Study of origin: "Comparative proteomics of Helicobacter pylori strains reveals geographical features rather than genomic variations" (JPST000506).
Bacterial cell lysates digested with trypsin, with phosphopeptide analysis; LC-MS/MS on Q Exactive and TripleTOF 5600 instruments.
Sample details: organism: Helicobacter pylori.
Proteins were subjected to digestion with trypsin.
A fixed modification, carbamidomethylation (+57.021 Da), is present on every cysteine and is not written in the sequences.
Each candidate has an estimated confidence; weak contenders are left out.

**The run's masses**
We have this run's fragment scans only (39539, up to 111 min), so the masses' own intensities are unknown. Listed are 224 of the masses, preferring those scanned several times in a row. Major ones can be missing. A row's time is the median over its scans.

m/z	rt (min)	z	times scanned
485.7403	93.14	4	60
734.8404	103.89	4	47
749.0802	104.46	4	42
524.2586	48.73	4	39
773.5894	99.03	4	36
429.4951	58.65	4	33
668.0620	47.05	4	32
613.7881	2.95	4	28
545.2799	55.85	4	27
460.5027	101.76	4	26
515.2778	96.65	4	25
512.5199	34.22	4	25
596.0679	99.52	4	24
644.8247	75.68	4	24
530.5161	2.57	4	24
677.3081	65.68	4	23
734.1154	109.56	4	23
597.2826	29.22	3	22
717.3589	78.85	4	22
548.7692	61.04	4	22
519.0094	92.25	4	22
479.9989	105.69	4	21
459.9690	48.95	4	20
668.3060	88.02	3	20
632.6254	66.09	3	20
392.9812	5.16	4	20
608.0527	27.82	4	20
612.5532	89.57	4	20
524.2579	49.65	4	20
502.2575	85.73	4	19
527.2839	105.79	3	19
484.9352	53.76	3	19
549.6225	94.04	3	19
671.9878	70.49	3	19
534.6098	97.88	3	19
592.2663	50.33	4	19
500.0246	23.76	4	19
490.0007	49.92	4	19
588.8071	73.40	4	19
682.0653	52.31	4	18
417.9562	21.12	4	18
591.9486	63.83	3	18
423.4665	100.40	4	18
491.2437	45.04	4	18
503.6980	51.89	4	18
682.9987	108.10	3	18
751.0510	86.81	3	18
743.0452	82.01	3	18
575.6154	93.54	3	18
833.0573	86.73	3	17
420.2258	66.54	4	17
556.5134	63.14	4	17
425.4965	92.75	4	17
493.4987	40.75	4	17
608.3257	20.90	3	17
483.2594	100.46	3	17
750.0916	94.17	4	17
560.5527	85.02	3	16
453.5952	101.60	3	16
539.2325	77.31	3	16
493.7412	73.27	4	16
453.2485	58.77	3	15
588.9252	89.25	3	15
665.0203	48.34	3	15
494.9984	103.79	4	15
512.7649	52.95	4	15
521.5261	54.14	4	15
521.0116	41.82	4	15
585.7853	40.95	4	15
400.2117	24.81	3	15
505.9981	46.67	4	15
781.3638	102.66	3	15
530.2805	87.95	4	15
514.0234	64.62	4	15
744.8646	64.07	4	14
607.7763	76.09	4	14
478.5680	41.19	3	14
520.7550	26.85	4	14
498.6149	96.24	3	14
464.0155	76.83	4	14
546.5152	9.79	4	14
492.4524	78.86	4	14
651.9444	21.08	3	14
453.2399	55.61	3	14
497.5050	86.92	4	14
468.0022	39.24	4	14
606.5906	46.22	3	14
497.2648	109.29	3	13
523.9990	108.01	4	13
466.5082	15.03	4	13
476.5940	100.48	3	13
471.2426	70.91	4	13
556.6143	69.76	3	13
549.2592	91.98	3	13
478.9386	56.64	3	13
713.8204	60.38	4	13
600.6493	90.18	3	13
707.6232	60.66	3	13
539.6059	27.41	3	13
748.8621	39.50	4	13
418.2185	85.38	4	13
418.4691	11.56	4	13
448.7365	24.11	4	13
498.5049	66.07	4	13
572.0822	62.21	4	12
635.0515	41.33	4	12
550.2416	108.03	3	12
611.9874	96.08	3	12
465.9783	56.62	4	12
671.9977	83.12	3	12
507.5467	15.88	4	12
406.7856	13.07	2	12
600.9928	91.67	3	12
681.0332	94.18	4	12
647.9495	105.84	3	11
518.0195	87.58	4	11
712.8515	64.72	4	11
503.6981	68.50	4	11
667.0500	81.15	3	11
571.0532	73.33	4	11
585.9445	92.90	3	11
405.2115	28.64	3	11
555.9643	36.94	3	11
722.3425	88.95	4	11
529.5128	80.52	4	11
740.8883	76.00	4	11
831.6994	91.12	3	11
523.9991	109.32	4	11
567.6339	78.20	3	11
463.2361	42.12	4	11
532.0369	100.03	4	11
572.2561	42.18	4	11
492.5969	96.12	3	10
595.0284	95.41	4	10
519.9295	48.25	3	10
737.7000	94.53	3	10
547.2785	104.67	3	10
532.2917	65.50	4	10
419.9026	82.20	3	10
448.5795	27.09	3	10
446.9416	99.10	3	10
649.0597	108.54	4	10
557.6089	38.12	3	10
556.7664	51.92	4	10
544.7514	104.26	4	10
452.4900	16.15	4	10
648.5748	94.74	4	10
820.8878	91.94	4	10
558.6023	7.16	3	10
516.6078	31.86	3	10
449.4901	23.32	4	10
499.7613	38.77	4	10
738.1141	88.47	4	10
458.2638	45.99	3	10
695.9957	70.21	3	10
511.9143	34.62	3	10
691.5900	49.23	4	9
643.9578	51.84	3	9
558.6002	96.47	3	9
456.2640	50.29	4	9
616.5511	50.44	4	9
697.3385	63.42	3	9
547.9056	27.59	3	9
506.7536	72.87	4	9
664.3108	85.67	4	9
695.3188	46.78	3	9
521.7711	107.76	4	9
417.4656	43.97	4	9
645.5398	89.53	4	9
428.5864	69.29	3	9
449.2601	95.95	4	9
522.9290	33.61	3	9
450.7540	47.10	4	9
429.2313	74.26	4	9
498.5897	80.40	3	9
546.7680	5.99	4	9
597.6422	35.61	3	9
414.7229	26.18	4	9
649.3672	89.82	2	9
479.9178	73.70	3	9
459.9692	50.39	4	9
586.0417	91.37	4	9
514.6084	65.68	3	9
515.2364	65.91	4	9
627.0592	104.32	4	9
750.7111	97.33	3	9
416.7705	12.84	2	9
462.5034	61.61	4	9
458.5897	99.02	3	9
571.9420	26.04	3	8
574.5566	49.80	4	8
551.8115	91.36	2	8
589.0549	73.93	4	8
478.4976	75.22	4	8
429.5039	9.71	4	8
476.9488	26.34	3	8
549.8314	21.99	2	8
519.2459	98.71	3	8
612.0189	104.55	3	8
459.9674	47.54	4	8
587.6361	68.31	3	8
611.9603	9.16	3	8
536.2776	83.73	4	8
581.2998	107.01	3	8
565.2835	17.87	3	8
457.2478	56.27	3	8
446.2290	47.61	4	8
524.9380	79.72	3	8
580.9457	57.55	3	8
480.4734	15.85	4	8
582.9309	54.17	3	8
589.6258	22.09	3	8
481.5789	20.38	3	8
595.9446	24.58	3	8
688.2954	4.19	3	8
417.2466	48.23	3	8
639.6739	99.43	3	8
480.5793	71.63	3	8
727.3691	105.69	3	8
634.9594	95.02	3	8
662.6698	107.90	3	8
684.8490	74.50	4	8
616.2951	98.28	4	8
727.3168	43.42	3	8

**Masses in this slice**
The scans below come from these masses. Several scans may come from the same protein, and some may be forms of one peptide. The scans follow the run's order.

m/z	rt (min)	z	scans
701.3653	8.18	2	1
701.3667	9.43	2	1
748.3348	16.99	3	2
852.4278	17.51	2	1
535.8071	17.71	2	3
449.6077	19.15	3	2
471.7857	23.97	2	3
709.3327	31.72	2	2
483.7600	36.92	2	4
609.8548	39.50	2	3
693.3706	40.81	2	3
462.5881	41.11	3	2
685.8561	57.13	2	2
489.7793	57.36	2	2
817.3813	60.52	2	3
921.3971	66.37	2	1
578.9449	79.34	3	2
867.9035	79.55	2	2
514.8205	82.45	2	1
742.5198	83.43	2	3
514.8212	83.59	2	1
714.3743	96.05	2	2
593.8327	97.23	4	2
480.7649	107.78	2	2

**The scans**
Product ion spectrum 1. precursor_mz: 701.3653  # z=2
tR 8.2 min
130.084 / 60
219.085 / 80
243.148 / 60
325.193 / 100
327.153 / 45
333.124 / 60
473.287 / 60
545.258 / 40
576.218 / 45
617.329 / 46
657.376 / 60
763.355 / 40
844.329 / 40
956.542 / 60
Ranked matches:
  M(ox)ANLGEISPQVVK (90%)
Source protein: Flagellar motor switch protein FliG (fliG, O25119)
Matched peaks: 657.38 = y6, 956.54 = y9 +GEI, 219.09 = b2 +M(ox)A, 333.12 = b3 +N, 130.08 = y1-NH3

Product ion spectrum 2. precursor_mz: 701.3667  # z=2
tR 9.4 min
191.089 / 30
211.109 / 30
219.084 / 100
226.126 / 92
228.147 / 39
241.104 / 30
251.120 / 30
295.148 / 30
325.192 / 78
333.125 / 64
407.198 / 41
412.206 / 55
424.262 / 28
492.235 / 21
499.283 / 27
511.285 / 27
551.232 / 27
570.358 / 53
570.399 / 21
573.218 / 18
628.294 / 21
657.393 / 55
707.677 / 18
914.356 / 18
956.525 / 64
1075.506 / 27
Same precursor as scan 1. Shared peaks include that scan's b2, b3 and y9.
Ranked matches:
  M(ox)ANLGEISPQVVK (90%)
Source protein: Flagellar motor switch protein FliG (fliG, O25119)
Matched peaks: 570.36 = y5, 657.39 = y6 +S, 956.53 = y9 +GEI, 219.08 = b2 +M(ox)A, 333.13 = b3 +N, 191.09 = a2, 325.19 = internal PQV, 424.26 = internal PQVV

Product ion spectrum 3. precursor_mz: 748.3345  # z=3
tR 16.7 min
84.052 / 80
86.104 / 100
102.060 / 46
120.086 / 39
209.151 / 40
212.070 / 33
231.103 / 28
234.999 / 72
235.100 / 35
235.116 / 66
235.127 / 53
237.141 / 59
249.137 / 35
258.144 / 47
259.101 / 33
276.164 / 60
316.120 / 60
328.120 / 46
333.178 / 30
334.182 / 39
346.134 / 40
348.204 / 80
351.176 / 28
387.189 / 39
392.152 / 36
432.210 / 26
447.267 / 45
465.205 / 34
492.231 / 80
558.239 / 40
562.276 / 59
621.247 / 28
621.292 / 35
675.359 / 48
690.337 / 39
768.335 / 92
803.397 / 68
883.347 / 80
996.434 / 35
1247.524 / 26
Ranked matches:
  IPHVNNQEGEEIDFESEEK (99%)
Source protein: Cytochrome bc complex cytochrome b subunit (RGC53_03880, A0AAW8XF19)
Matched peaks: 276.16 = y2 +EK, 492.23 = y4 +SE, 621.29 = y5 +E, 768.34 = y6 +F, 883.35 = y7 +D, 996.43 = y8 +I, 348.20 = b3 +IPH, 447.27 = b4 +V, 675.36 = b6 +NN, 803.40 = b7 +Q, 1247.52 = b11, 258.14 = y2-H2O, 387.19 = y3-H2O, 334.18 = internal PHV, 351.18 = internal HVN, 562.28 = internal PHVNN

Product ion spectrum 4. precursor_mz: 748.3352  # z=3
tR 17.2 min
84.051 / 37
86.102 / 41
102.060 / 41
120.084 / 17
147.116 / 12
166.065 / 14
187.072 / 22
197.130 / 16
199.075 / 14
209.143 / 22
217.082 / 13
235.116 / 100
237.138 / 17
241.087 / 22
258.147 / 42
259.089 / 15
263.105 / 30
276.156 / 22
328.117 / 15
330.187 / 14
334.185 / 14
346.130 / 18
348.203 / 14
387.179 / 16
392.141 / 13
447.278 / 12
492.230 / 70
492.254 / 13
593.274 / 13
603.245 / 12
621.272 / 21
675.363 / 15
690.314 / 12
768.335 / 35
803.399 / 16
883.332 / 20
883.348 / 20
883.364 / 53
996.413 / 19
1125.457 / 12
The same precursor as scan 3. Shared peaks include that scan's b4, b6, b7, y2, y4, y6, y7 and y8.
Ranked matches:
  IPHVNNQEGEEIDFESEEK (99%)
Source protein: Cytochrome bc complex cytochrome b subunit (RGC53_03880, A0AAW8XF19)
Matched peaks: 147.12 = y1 +K, 276.16 = y2 +E, 492.23 = y4 +SE, 621.27 = y5 +E, 768.34 = y6 +F, 883.36 = y7 +D, 996.41 = y8 +I, 1125.46 = y9 +E, 348.20 = b3 +IPH, 447.28 = b4 +V, 675.36 = b6 +NN, 803.40 = b7 +Q, 258.15 = y2-H2O, 387.18 = y3-H2O, 603.25 = y5-H2O, 330.19 = b3-H2O, 187.07 = internal EG, 199.08 = internal ES-H2O, 209.14 = internal HV-CO, 217.08 = internal ES, 235.12 = internal PH, 237.14 = internal HV, 259.09 = internal EE, 263.11 = internal DF, 328.12 = internal ESE-H2O, 334.19 = internal PHV, 346.13 = internal ESE, 392.14 = internal DFE, 120.08 = immonium F

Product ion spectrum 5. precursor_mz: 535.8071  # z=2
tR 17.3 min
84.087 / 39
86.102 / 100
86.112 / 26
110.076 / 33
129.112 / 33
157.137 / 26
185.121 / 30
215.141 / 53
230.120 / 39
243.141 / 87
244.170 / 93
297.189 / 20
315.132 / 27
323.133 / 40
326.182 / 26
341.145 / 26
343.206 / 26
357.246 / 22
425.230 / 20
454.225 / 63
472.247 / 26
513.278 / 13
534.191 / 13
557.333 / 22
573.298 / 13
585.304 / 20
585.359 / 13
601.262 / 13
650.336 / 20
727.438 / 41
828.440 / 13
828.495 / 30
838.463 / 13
Ranked matches:
  LETGALEIPK (99%)
Source protein: Flagellum site-determining protein YlxH (ylxH, A0AAE7PMA9)
Matched peaks: 244.17 = y2 +PK, 357.25 = y3 +I, 727.44 = y7, 828.50 = y8 +T, 243.14 = b2 +LE, 472.25 = b5 +TGA, 585.30 = b6 +L, 326.18 = b3-H2O, 454.23 = b5-H2O, 215.14 = a2, 557.33 = a6, 230.12 = internal TGA, 343.21 = internal TGAL

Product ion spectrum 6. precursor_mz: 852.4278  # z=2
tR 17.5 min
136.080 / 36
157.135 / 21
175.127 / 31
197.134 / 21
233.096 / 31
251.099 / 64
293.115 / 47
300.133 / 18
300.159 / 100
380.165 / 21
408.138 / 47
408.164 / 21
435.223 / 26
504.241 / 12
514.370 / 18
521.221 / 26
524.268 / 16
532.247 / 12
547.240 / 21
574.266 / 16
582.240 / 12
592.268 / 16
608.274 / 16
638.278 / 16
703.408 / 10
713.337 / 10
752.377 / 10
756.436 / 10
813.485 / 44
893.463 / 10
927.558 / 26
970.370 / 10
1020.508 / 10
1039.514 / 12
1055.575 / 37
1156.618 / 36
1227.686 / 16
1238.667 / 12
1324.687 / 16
Ranked matches:
  YDTPATQNGQNLIIR (99%)
Source protein: Outer membrane protein (HPATCC43504_00628, A0AAD1G3P7)
Matched peaks: 514.37 = y4, 756.44 = y6 +QN, 813.49 = y7 +G, 927.56 = y8 +N, 1055.58 = y9 +Q, 1156.62 = y10 +T, 1227.69 = y11 +A, 1324.69 = y12 +P, 136.08 = a1, 251.10 = a2

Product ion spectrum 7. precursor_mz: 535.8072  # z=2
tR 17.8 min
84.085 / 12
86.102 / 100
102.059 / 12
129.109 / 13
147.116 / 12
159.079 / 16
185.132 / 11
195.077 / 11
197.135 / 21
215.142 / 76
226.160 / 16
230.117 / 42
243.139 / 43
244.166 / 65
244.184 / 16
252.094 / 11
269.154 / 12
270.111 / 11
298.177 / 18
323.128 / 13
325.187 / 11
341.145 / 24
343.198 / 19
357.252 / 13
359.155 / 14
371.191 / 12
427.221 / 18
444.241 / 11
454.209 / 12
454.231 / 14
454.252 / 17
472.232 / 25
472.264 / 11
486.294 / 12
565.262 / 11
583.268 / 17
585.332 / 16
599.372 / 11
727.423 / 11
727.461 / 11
Same precursor as scan 5. The peaks in common include that scan's b2, y2, y3 and y7.
Ranked matches:
  LETGALEIPK (99%)
Source protein: Flagellum site-determining protein YlxH (ylxH, A0AAE7PMA9)
Matched peaks: 147.12 = y1 +K, 244.17 = y2 +P, 357.25 = y3 +I, 486.29 = y4 +E, 599.37 = y5 +L, 727.42 = y7 +GA, 243.14 = b2 +LE, 472.23 = b5 +TGA, 585.33 = b6 +L, 226.16 = y2-H2O, 454.23 = b5-H2O, 215.14 = a2, 444.24 = a5, 230.12 = internal TGA, 343.20 = internal TGAL, 359.16 = internal ETGA, 371.19 = internal GALE

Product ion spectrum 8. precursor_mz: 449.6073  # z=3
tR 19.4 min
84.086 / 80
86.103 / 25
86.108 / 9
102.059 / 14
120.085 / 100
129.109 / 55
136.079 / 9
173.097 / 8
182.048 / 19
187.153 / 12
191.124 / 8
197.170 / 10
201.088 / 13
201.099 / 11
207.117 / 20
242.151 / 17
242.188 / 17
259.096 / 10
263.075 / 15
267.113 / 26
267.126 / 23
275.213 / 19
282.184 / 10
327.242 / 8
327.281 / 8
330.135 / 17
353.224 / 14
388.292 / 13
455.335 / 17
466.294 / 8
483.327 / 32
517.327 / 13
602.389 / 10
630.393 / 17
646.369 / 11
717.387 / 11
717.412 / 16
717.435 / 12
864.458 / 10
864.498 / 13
Ranked matches:
  KLGALFAEELKK (99%)
Source protein: Large ribosomal subunit protein uL18 (rplR, P56043)
Matched peaks: 275.21 = y2 +KK, 388.29 = y3 +L, 517.33 = y4 +E, 646.37 = y5 +E, 717.41 = y6 +A, 864.50 = y7 +F, 242.19 = b2 +KL, 483.33 = b5 +GAL, 630.39 = b6 +F, 282.18 = b3-NH3, 353.22 = b4-NH3, 466.29 = b5-NH3, 455.34 = a5, 242.15 = internal LGA

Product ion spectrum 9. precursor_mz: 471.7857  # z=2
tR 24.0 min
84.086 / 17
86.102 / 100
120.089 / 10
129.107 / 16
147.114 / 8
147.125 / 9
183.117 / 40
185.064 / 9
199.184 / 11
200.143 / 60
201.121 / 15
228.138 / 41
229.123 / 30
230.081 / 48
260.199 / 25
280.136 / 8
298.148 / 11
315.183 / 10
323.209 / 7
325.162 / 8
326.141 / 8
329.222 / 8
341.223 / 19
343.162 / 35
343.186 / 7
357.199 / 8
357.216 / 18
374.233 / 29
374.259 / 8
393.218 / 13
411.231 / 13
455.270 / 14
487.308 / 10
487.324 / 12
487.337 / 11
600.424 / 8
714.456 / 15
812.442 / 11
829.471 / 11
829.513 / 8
Ranked matches:
  LDNLINIK (99%)
Source protein: Flagellum site-determining protein YlxH (ylxH, A0AAE7PMA9)
Matched peaks: 147.11 = y1 +K, 260.20 = y2 +I, 374.23 = y3 +N, 487.32 = y4 +I, 600.42 = y5 +L, 714.46 = y6 +N, 829.47 = y7 +D, 229.12 = b2 +LD, 343.16 = b3 +N, 357.22 = y3-NH3, 812.44 = y7-NH3, 325.16 = b3-H2O, 326.14 = b3-NH3, 201.12 = a2, 341.22 = internal NLI, 455.27 = internal NLIN

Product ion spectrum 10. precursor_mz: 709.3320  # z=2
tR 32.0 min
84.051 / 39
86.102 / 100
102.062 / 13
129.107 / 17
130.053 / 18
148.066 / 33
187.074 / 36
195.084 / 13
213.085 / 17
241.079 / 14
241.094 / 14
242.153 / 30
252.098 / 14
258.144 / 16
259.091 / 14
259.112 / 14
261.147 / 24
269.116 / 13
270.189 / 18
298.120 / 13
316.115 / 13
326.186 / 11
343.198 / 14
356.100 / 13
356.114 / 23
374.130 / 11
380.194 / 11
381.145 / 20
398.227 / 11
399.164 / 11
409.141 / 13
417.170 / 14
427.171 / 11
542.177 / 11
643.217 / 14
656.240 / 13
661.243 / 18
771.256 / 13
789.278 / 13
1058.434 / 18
Ranked matches:
  GVIQTGEEEDVIE (90%)
Source protein: Flagellar motor switch protein FliG (fliG, O25119)
Matched peaks: 148.07 = y1 +E, 261.15 = y2 +I, 270.19 = b3 +GVI, 398.23 = b4 +Q, 1058.43 = b10, 130.05 = y1-H2O, 129.11 = a2

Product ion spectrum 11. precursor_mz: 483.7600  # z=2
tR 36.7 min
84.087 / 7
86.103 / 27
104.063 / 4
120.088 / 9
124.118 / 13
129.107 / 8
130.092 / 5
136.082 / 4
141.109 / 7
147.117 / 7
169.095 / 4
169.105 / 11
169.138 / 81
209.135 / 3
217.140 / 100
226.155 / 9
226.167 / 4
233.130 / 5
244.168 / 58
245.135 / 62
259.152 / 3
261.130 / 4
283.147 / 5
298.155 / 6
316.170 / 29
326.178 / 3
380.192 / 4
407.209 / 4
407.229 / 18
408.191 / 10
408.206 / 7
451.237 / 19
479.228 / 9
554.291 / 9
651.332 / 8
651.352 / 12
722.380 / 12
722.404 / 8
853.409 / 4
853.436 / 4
Ranked matches:
  LMAPFYPK (99%)
Source protein: Urease accessory protein UreH (ureH, Q09067)
Matched peaks: 147.12 = y1 +K, 244.17 = y2 +P, 407.23 = y3 +Y, 554.29 = y4 +F, 651.35 = y5 +P, 326.18 = y5++, 722.38 = y6 +A, 853.44 = y7 +M, 245.14 = b2 +LM, 316.17 = b3 +A, 226.16 = y2-H2O, 298.16 = b3-H2O, 217.14 = a2, 169.10 = internal AP, 408.19 = internal PFY, 479.23 = internal APFY

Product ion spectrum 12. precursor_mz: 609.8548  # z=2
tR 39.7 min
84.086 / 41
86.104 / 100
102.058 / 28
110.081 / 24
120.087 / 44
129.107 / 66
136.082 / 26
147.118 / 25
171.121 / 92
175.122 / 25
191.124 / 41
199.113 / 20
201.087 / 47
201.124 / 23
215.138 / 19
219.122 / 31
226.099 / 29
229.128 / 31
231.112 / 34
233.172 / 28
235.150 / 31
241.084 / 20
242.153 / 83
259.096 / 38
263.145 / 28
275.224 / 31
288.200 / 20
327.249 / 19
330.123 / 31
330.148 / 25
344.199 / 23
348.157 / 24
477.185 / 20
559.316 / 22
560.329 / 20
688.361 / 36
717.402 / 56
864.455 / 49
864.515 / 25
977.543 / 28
Ranked matches:
  LGALFAEELKK (90%)
Source protein: Large ribosomal subunit protein uL18 (rplR, P56043)
Matched peaks: 147.12 = y1 +K, 717.40 = y6, 864.46 = y7 +F, 977.54 = y8 +L, 242.15 = b3 +LGA

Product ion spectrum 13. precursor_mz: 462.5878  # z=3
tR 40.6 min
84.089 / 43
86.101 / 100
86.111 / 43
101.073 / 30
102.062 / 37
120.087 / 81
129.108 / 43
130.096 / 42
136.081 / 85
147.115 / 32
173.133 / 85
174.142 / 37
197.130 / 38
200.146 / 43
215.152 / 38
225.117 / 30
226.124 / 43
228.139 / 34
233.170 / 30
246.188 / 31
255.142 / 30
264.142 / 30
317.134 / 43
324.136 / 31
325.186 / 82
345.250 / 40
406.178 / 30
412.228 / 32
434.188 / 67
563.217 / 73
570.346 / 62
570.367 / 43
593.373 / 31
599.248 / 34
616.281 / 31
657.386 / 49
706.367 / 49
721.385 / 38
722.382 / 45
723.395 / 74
Ranked matches:
  MANLGEISPQVVK (99%)
Source protein: Flagellar motor switch protein FliG (fliG, O25119)
Matched peaks: 147.12 = y1 +K, 246.19 = y2 +V, 345.25 = y3 +V, 173.13 = y3++, 570.37 = y5 +PQ, 657.39 = y6 +S, 317.13 = b3 +MAN, 616.28 = b6 +LGE, 599.25 = b6-NH3, 325.19 = internal PQV, 412.23 = internal SPQV, 101.07 = immonium Q

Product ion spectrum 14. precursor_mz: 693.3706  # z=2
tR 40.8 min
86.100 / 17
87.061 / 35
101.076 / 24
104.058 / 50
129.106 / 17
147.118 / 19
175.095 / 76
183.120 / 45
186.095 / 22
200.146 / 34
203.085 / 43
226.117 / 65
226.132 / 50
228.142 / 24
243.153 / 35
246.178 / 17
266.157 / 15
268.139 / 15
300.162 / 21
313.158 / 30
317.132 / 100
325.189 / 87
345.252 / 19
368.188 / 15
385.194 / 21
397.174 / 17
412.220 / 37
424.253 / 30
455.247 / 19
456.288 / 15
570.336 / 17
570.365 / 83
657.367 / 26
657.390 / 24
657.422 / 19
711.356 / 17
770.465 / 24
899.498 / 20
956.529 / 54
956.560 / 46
Same neutral mass as scan 13, at another charge and at about the same time. Recurring here: scan 13's b3, y1, y3, y5 and y6.
Ranked matches:
  MANLGEISPQVVK (99%)
Source protein: Flagellar motor switch protein FliG (fliG, O25119)
Matched peaks: 147.12 = y1 +K, 246.18 = y2 +V, 345.25 = y3 +V, 570.37 = y5 +PQ, 657.39 = y6 +S, 770.47 = y7 +I, 899.50 = y8 +E, 956.53 = y9 +G, 203.09 = b2 +MA, 317.13 = b3 +N, 456.29 = y4-NH3, 711.36 = b7-H2O, 175.10 = a2, 325.19 = internal PQV, 412.22 = internal SPQV, 424.25 = internal PQVV

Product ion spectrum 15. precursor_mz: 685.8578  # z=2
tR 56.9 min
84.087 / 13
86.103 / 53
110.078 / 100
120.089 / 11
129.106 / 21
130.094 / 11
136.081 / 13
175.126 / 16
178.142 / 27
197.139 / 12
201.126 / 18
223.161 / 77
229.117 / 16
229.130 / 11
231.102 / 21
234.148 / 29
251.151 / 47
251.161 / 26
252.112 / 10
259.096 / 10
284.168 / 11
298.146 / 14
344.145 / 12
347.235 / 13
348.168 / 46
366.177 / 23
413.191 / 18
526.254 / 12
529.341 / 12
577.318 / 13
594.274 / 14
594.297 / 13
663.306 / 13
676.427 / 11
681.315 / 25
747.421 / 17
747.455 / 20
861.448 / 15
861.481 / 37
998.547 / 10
Ranked matches:
  HLDIDSITEISK (99%)
Source protein: Flagellar motor switch protein FliG (fliG, O25119)
Matched peaks: 234.15 = y2 +SK, 347.24 = y3 +I, 577.32 = y5 +TE, 251.15 = b2 +HL, 366.18 = b3 +D, 594.30 = b5 +ID, 681.32 = b6 +S, 348.17 = b3-H2O, 663.31 = b6-H2O, 223.16 = a2, 344.15 = internal DID

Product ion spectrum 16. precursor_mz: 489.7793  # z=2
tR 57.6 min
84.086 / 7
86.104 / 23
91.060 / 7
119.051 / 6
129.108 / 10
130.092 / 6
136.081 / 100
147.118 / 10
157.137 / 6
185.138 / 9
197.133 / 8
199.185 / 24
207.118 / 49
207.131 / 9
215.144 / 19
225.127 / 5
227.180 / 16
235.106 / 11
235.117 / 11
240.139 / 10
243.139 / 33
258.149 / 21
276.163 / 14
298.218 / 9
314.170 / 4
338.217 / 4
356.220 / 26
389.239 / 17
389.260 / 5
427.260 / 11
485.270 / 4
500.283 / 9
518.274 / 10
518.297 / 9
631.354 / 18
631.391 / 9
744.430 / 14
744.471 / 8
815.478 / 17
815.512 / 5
Ranked matches:
  YALLELEK (99%)
Source protein: DNA gyrase subunit B (gyrB, P55992)
Matched peaks: 147.12 = y1 +K, 276.16 = y2 +E, 389.24 = y3 +L, 518.27 = y4 +E, 631.35 = y5 +L, 744.43 = y6 +L, 815.48 = y7 +A, 235.11 = b2 +YA, 258.15 = y2-H2O, 500.28 = y4-H2O, 136.08 = a1, 207.12 = a2, 356.22 = internal LLE

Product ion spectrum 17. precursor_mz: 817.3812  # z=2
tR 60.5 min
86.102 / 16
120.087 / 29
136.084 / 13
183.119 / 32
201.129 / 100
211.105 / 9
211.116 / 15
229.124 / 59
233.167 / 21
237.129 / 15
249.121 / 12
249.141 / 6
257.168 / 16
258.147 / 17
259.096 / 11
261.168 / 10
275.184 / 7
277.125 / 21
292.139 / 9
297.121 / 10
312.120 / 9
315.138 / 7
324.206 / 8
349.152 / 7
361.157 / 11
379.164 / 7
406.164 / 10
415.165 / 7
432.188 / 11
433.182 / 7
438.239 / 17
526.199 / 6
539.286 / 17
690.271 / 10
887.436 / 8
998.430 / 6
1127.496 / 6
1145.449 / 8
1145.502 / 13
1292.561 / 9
Ranked matches:
  EVLFEEANYTYQK (99%)
Source protein: DNA gyrase subunit B (gyrB, P55992)
Matched peaks: 275.18 = y2 +QK, 438.24 = y3 +Y, 539.29 = y4 +T, 887.44 = y7 +ANY, 1145.50 = y9 +EE, 1292.56 = y10 +F, 229.12 = b2 +EV, 258.15 = y2-NH3, 998.43 = y8-H2O, 1127.50 = y9-H2O, 211.11 = b2-H2O, 324.21 = b3-H2O, 201.13 = a2, 249.12 = internal FE-CO, 259.10 = internal EE, 277.13 = internal FE, 297.12 = internal EAN-H2O, 315.14 = internal EAN, 349.15 = internal ANY, 361.16 = internal NYT-H2O, 379.16 = internal NYT, 406.16 = internal FEE

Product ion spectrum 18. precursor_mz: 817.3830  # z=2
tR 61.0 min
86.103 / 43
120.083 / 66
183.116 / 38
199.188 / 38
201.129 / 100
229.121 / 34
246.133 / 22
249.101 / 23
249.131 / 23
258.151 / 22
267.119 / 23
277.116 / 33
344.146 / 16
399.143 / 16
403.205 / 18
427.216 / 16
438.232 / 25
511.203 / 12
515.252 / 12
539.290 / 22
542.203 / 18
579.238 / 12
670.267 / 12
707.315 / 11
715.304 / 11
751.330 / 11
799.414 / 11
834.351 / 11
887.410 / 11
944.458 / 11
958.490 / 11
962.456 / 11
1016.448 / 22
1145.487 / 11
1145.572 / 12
Same precursor as scan 17. The peaks in common include that scan's b2, y3, y4 and y9.
Ranked matches:
  EVLFEEANYTYQK (99%)
Source protein: DNA gyrase subunit B (gyrB, P55992)
Matched peaks: 438.23 = y3 +YQK, 539.29 = y4 +T, 887.41 = y7 +ANY, 1016.45 = y8 +E, 1145.49 = y9 +E, 229.12 = b2 +EV, 258.15 = y2-NH3, 201.13 = a2, 120.08 = immonium F

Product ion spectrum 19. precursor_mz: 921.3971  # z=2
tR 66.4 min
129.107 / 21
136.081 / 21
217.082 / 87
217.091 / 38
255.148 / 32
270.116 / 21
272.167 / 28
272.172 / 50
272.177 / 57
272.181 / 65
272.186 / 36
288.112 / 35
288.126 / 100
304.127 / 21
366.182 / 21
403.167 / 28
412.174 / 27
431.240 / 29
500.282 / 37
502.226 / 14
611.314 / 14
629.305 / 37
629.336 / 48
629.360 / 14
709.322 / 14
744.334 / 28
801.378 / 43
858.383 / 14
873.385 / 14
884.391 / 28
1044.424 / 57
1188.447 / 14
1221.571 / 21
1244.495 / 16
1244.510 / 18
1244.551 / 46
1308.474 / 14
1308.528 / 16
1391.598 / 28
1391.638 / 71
Ranked matches:
  TDAVFSLCM(ox)GDEVEPR (99%)
Source protein: DNA gyrase subunit B (gyrB, P55992)
Matched peaks: 272.17 = y2 +PR, 500.28 = y4 +VE, 629.34 = y5 +E, 744.33 = y6 +D, 801.38 = y7 +G, 1221.57 = y10 +LCM(ox), 1308.53 = y11 +S, 217.08 = b2 +TD, 288.13 = b3 +A, 255.15 = y2-NH3, 611.31 = y5-H2O, 1244.55 = y11-CH4SO, 1391.64 = y12-CH4SO, 270.12 = b3-H2O

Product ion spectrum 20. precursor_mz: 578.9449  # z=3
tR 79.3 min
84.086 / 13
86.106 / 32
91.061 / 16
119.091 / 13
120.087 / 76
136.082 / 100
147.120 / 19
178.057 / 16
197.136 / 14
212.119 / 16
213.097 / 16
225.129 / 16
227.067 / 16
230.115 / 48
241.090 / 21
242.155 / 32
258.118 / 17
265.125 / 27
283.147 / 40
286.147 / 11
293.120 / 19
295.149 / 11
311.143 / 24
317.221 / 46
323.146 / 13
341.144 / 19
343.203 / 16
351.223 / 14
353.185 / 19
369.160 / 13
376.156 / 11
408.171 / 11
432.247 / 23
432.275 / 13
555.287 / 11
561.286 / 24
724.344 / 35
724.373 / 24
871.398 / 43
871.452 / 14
Ranked matches:
  TQLQETYFYEDGLK (99%)
Source protein: DNA gyrase subunit B (gyrB, P55992)
Matched peaks: 317.22 = y3 +GLK, 432.25 = y4 +D, 561.29 = y5 +E, 724.34 = y6 +Y, 871.40 = y7 +F, 230.12 = b2 +TQ, 343.20 = b3 +L

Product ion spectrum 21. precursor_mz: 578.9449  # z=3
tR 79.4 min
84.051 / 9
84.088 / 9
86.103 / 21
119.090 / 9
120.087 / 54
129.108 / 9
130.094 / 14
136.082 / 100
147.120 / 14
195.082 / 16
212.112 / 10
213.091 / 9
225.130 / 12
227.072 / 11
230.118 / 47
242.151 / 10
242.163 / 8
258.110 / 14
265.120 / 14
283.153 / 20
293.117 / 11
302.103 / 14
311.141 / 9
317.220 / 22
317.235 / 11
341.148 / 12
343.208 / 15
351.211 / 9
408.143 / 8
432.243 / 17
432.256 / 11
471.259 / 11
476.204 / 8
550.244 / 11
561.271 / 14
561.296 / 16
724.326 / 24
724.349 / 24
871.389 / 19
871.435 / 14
Same precursor as scan 20 and at about the same time. The peaks in common include that scan's b2, b3, y3, y4, y5 and y6.
Ranked matches:
  TQLQETYFYEDGLK (99%)
Source protein: DNA gyrase subunit B (gyrB, P55992)
Matched peaks: 317.22 = y3 +GLK, 432.24 = y4 +D, 561.30 = y5 +E, 724.35 = y6 +Y, 871.44 = y7 +F, 230.12 = b2 +TQ, 343.21 = b3 +L, 471.26 = b4 +Q, 212.11 = b2-H2O, 213.09 = b2-NH3, 302.10 = internal EDG, 408.14 = internal YED

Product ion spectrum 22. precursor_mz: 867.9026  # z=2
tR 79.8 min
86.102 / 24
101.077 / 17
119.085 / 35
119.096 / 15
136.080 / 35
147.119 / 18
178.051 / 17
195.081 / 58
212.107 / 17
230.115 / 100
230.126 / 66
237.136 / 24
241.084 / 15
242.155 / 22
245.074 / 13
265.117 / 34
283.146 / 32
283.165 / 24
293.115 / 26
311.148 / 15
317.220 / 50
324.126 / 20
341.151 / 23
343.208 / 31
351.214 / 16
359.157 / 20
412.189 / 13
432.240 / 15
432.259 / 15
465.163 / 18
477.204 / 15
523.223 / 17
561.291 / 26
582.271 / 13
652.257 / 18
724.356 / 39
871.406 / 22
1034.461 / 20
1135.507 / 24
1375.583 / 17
Same neutral mass as scan 20, in a different charge state and at about the same time. The peaks in common include that scan's b2, b3, y3, y4, y5, y6 and y7.
Ranked matches:
  TQLQETYFYEDGLK (99%)
Source protein: DNA gyrase subunit B (gyrB, P55992)
Matched peaks: 317.22 = y3 +GLK, 432.24 = y4 +D, 561.29 = y5 +E, 724.36 = y6 +Y, 871.41 = y7 +F, 1034.46 = y8 +Y, 1135.51 = y9 +T, 230.12 = b2 +TQ, 343.21 = b3 +L, 1375.58 = y11-NH3, 212.11 = b2-H2O, 582.27 = b5-H2O, 341.15 = internal QET-H2O, 359.16 = internal QET, 412.19 = internal TYF, 465.16 = internal YEDG

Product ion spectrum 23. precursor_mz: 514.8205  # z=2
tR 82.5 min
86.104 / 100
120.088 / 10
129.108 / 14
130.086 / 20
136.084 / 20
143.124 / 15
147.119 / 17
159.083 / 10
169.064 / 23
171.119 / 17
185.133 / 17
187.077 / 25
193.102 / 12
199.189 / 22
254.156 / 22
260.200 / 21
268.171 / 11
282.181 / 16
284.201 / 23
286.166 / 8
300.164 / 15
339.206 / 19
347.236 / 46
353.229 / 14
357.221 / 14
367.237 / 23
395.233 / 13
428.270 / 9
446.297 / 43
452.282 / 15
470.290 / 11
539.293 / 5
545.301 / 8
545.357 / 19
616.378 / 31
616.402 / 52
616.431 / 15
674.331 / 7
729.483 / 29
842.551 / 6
Ranked matches:
  EGLIAVVSLK (99%)
Source protein: DNA gyrase subunit B (gyrB, P55992)
Matched peaks: 260.20 = y2 +LK, 347.24 = y3 +S, 446.30 = y4 +V, 545.36 = y5 +V, 616.40 = y6 +A, 729.48 = y7 +I, 842.55 = y8 +L, 187.08 = b2 +EG, 300.16 = b3 +L, 130.09 = y1-NH3, 428.27 = y4-H2O, 169.06 = b2-H2O, 395.23 = b4-H2O, 284.20 = internal GLI

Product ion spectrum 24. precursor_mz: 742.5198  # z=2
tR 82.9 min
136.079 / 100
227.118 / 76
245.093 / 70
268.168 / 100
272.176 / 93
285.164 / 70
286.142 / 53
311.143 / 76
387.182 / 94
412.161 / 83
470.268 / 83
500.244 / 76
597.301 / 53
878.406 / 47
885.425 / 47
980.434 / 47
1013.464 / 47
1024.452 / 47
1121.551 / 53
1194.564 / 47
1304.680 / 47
Ranked matches: not identified

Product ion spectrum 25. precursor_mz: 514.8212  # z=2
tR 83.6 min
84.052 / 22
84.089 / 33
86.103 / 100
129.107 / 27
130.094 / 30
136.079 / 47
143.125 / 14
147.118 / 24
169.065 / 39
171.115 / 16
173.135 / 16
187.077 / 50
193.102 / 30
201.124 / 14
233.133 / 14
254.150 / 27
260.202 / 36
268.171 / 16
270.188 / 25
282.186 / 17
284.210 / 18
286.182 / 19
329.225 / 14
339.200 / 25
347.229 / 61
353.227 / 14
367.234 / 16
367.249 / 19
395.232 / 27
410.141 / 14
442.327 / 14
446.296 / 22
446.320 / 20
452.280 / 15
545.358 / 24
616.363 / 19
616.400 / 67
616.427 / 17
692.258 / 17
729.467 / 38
The same precursor as scan 23. Shared peaks include that scan's b2, y2, y3, y4, y5, y6 and y7.
Ranked matches:
  EGLIAVVSLK (99%)
Source protein: DNA gyrase subunit B (gyrB, P55992)
Matched peaks: 147.12 = y1 +K, 260.20 = y2 +L, 347.23 = y3 +S, 446.30 = y4 +V, 545.36 = y5 +V, 616.40 = y6 +A, 729.47 = y7 +I, 187.08 = b2 +EG, 329.23 = y3-H2O, 169.07 = b2-H2O, 395.23 = b4-H2O

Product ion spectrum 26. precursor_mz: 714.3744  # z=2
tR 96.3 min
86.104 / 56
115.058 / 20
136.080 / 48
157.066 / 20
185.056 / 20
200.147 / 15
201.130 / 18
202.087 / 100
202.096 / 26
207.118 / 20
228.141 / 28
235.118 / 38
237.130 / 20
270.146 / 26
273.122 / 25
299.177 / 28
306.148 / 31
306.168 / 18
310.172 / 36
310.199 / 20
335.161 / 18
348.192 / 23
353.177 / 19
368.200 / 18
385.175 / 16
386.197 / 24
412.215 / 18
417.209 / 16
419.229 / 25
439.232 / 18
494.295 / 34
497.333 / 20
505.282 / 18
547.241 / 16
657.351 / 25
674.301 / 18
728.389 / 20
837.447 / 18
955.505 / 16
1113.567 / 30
Ranked matches:
  SNISANLAYALYK (99%)
Source protein: Flagellum site-determining protein YlxH (ylxH, A0AAE7PMA9)
Matched peaks: 310.17 = y2 +YK, 494.30 = y4 +AL, 657.35 = y5 +Y, 728.39 = y6 +A, 955.51 = y8 +NL, 1113.57 = y10 +SA, 202.09 = b2 +SN, 505.28 = y9-NH3++, 185.06 = b2-NH3, 385.18 = b4-NH3, 348.19 = internal LAY, 386.20 = internal NISA, 419.23 = internal LAYA

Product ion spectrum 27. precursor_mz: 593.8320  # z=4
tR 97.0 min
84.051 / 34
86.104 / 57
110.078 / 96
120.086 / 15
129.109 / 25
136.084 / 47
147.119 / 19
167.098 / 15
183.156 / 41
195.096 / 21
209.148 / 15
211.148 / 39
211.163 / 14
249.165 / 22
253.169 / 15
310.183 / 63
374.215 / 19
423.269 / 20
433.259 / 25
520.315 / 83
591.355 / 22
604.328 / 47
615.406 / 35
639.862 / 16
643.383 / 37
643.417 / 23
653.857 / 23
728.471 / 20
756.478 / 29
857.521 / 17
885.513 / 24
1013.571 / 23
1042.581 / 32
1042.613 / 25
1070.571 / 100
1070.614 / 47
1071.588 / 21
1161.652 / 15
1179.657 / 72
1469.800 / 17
Ranked matches:
  YLRPLIEQGHVYIAQAPLYK (99%)
Source protein: DNA gyrase subunit B (gyrB, P55992)
Matched peaks: 310.18 = y2 +YK, 423.27 = y3 +L, 520.32 = y4 +P, 591.36 = y5 +A, 433.26 = b3 +YLR, 643.38 = b5 +PL, 756.48 = b6 +I, 885.51 = b7 +E, 1013.57 = b8 +Q, 1070.61 = b9 +G, 604.33 = b10++ +H, 653.86 = b11++ +V, 1469.80 = b12 +Y, 249.17 = a2, 615.41 = a5, 857.52 = a7, 1042.61 = a9, 374.22 = internal PLY

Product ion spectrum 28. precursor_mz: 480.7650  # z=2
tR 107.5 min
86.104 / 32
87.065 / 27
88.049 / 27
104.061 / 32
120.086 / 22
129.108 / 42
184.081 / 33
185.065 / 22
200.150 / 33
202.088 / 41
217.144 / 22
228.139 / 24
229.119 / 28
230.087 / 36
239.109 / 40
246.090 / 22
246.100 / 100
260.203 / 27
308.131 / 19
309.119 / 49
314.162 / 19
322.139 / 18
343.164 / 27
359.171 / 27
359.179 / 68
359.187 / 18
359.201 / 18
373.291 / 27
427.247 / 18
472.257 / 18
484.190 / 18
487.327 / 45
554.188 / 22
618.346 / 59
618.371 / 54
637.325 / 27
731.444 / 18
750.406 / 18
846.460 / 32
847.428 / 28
Ranked matches:
  NDLMNLLK (99%)
Source protein: DNA gyrase subunit B (gyrB, P55992)
Matched peaks: 260.20 = y2 +LK, 373.29 = y3 +L, 487.33 = y4 +N, 618.37 = y5 +M, 731.44 = y6 +L, 846.46 = y7 +D, 230.09 = b2 +ND, 343.16 = b3 +L, 202.09 = a2, 472.26 = prec-NH3++, 359.18 = internal LMN

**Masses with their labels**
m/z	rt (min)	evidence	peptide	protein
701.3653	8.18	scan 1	M(ox)ANLGEISPQVVK	fliG
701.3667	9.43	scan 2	M(ox)ANLGEISPQVVK	fliG
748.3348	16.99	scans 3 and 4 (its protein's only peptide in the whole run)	IPHVNNQEGEEIDFESEEK	Cytochrome bc complex cytochrome b subunit (A0AAW8XF19) (rests on one peptide)
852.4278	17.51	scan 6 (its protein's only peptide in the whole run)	YDTPATQNGQNLIIR	Outer membrane protein (A0AAD1G3P7) (rests on one peptide)
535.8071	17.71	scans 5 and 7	LETGALEIPK	ylxH
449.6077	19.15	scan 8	KLGALFAEELKK	rplR
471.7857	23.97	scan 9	LDNLINIK	ylxH
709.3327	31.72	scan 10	GVIQTGEEEDVIE	fliG
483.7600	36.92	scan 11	LMAPFYPK	ureH
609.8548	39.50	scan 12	LGALFAEELKK	rplR
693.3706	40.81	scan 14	MANLGEISPQVVK	fliG
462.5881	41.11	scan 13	MANLGEISPQVVK	fliG
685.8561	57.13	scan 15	HLDIDSITEISK	fliG
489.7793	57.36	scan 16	YALLELEK	gyrB
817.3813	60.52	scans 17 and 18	EVLFEEANYTYQK	gyrB
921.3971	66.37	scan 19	TDAVFSLCM(ox)GDEVEPR	gyrB
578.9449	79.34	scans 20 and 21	TQLQETYFYEDGLK	gyrB
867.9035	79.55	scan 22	TQLQETYFYEDGLK	gyrB
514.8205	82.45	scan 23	EGLIAVVSLK	gyrB
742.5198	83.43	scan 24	unassigned	-
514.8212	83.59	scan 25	EGLIAVVSLK	gyrB
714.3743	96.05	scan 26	SNISANLAYALYK	ylxH
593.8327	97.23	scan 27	YLRPLIEQGHVYIAQAPLYK	gyrB
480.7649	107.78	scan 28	NDLMNLLK	gyrB

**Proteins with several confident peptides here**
- Scans 1, 2, 10, 13, 14 and 15: 3 peptides of Flagellar motor switch protein FliG (fliG, O25119). These scans cover residues 40-51, 173-185 and 331-343 of its 343 residues.
- Scans 5, 7, 9 and 26: 3 peptides of Flagellum site-determining protein YlxH (ylxH, A0AAE7PMA9). These scans cover residues 8-15, 42-54 and 270-279 of its 294 residues.
- Scans 8 and 12: 2 peptides of Large ribosomal subunit protein uL18 (rplR, P56043). These scans cover residues 75-86 of its 119 residues.
- Scans 16, 17, 18, 19, 20, 21, 22, 23, 25, 27 and 28: 7 peptides of DNA gyrase subunit B (gyrB, P55992). These scans cover residues 210-223, 315-324, 514-533, 569-576, 583-590, 662-674 and 742-757 of its 773 residues.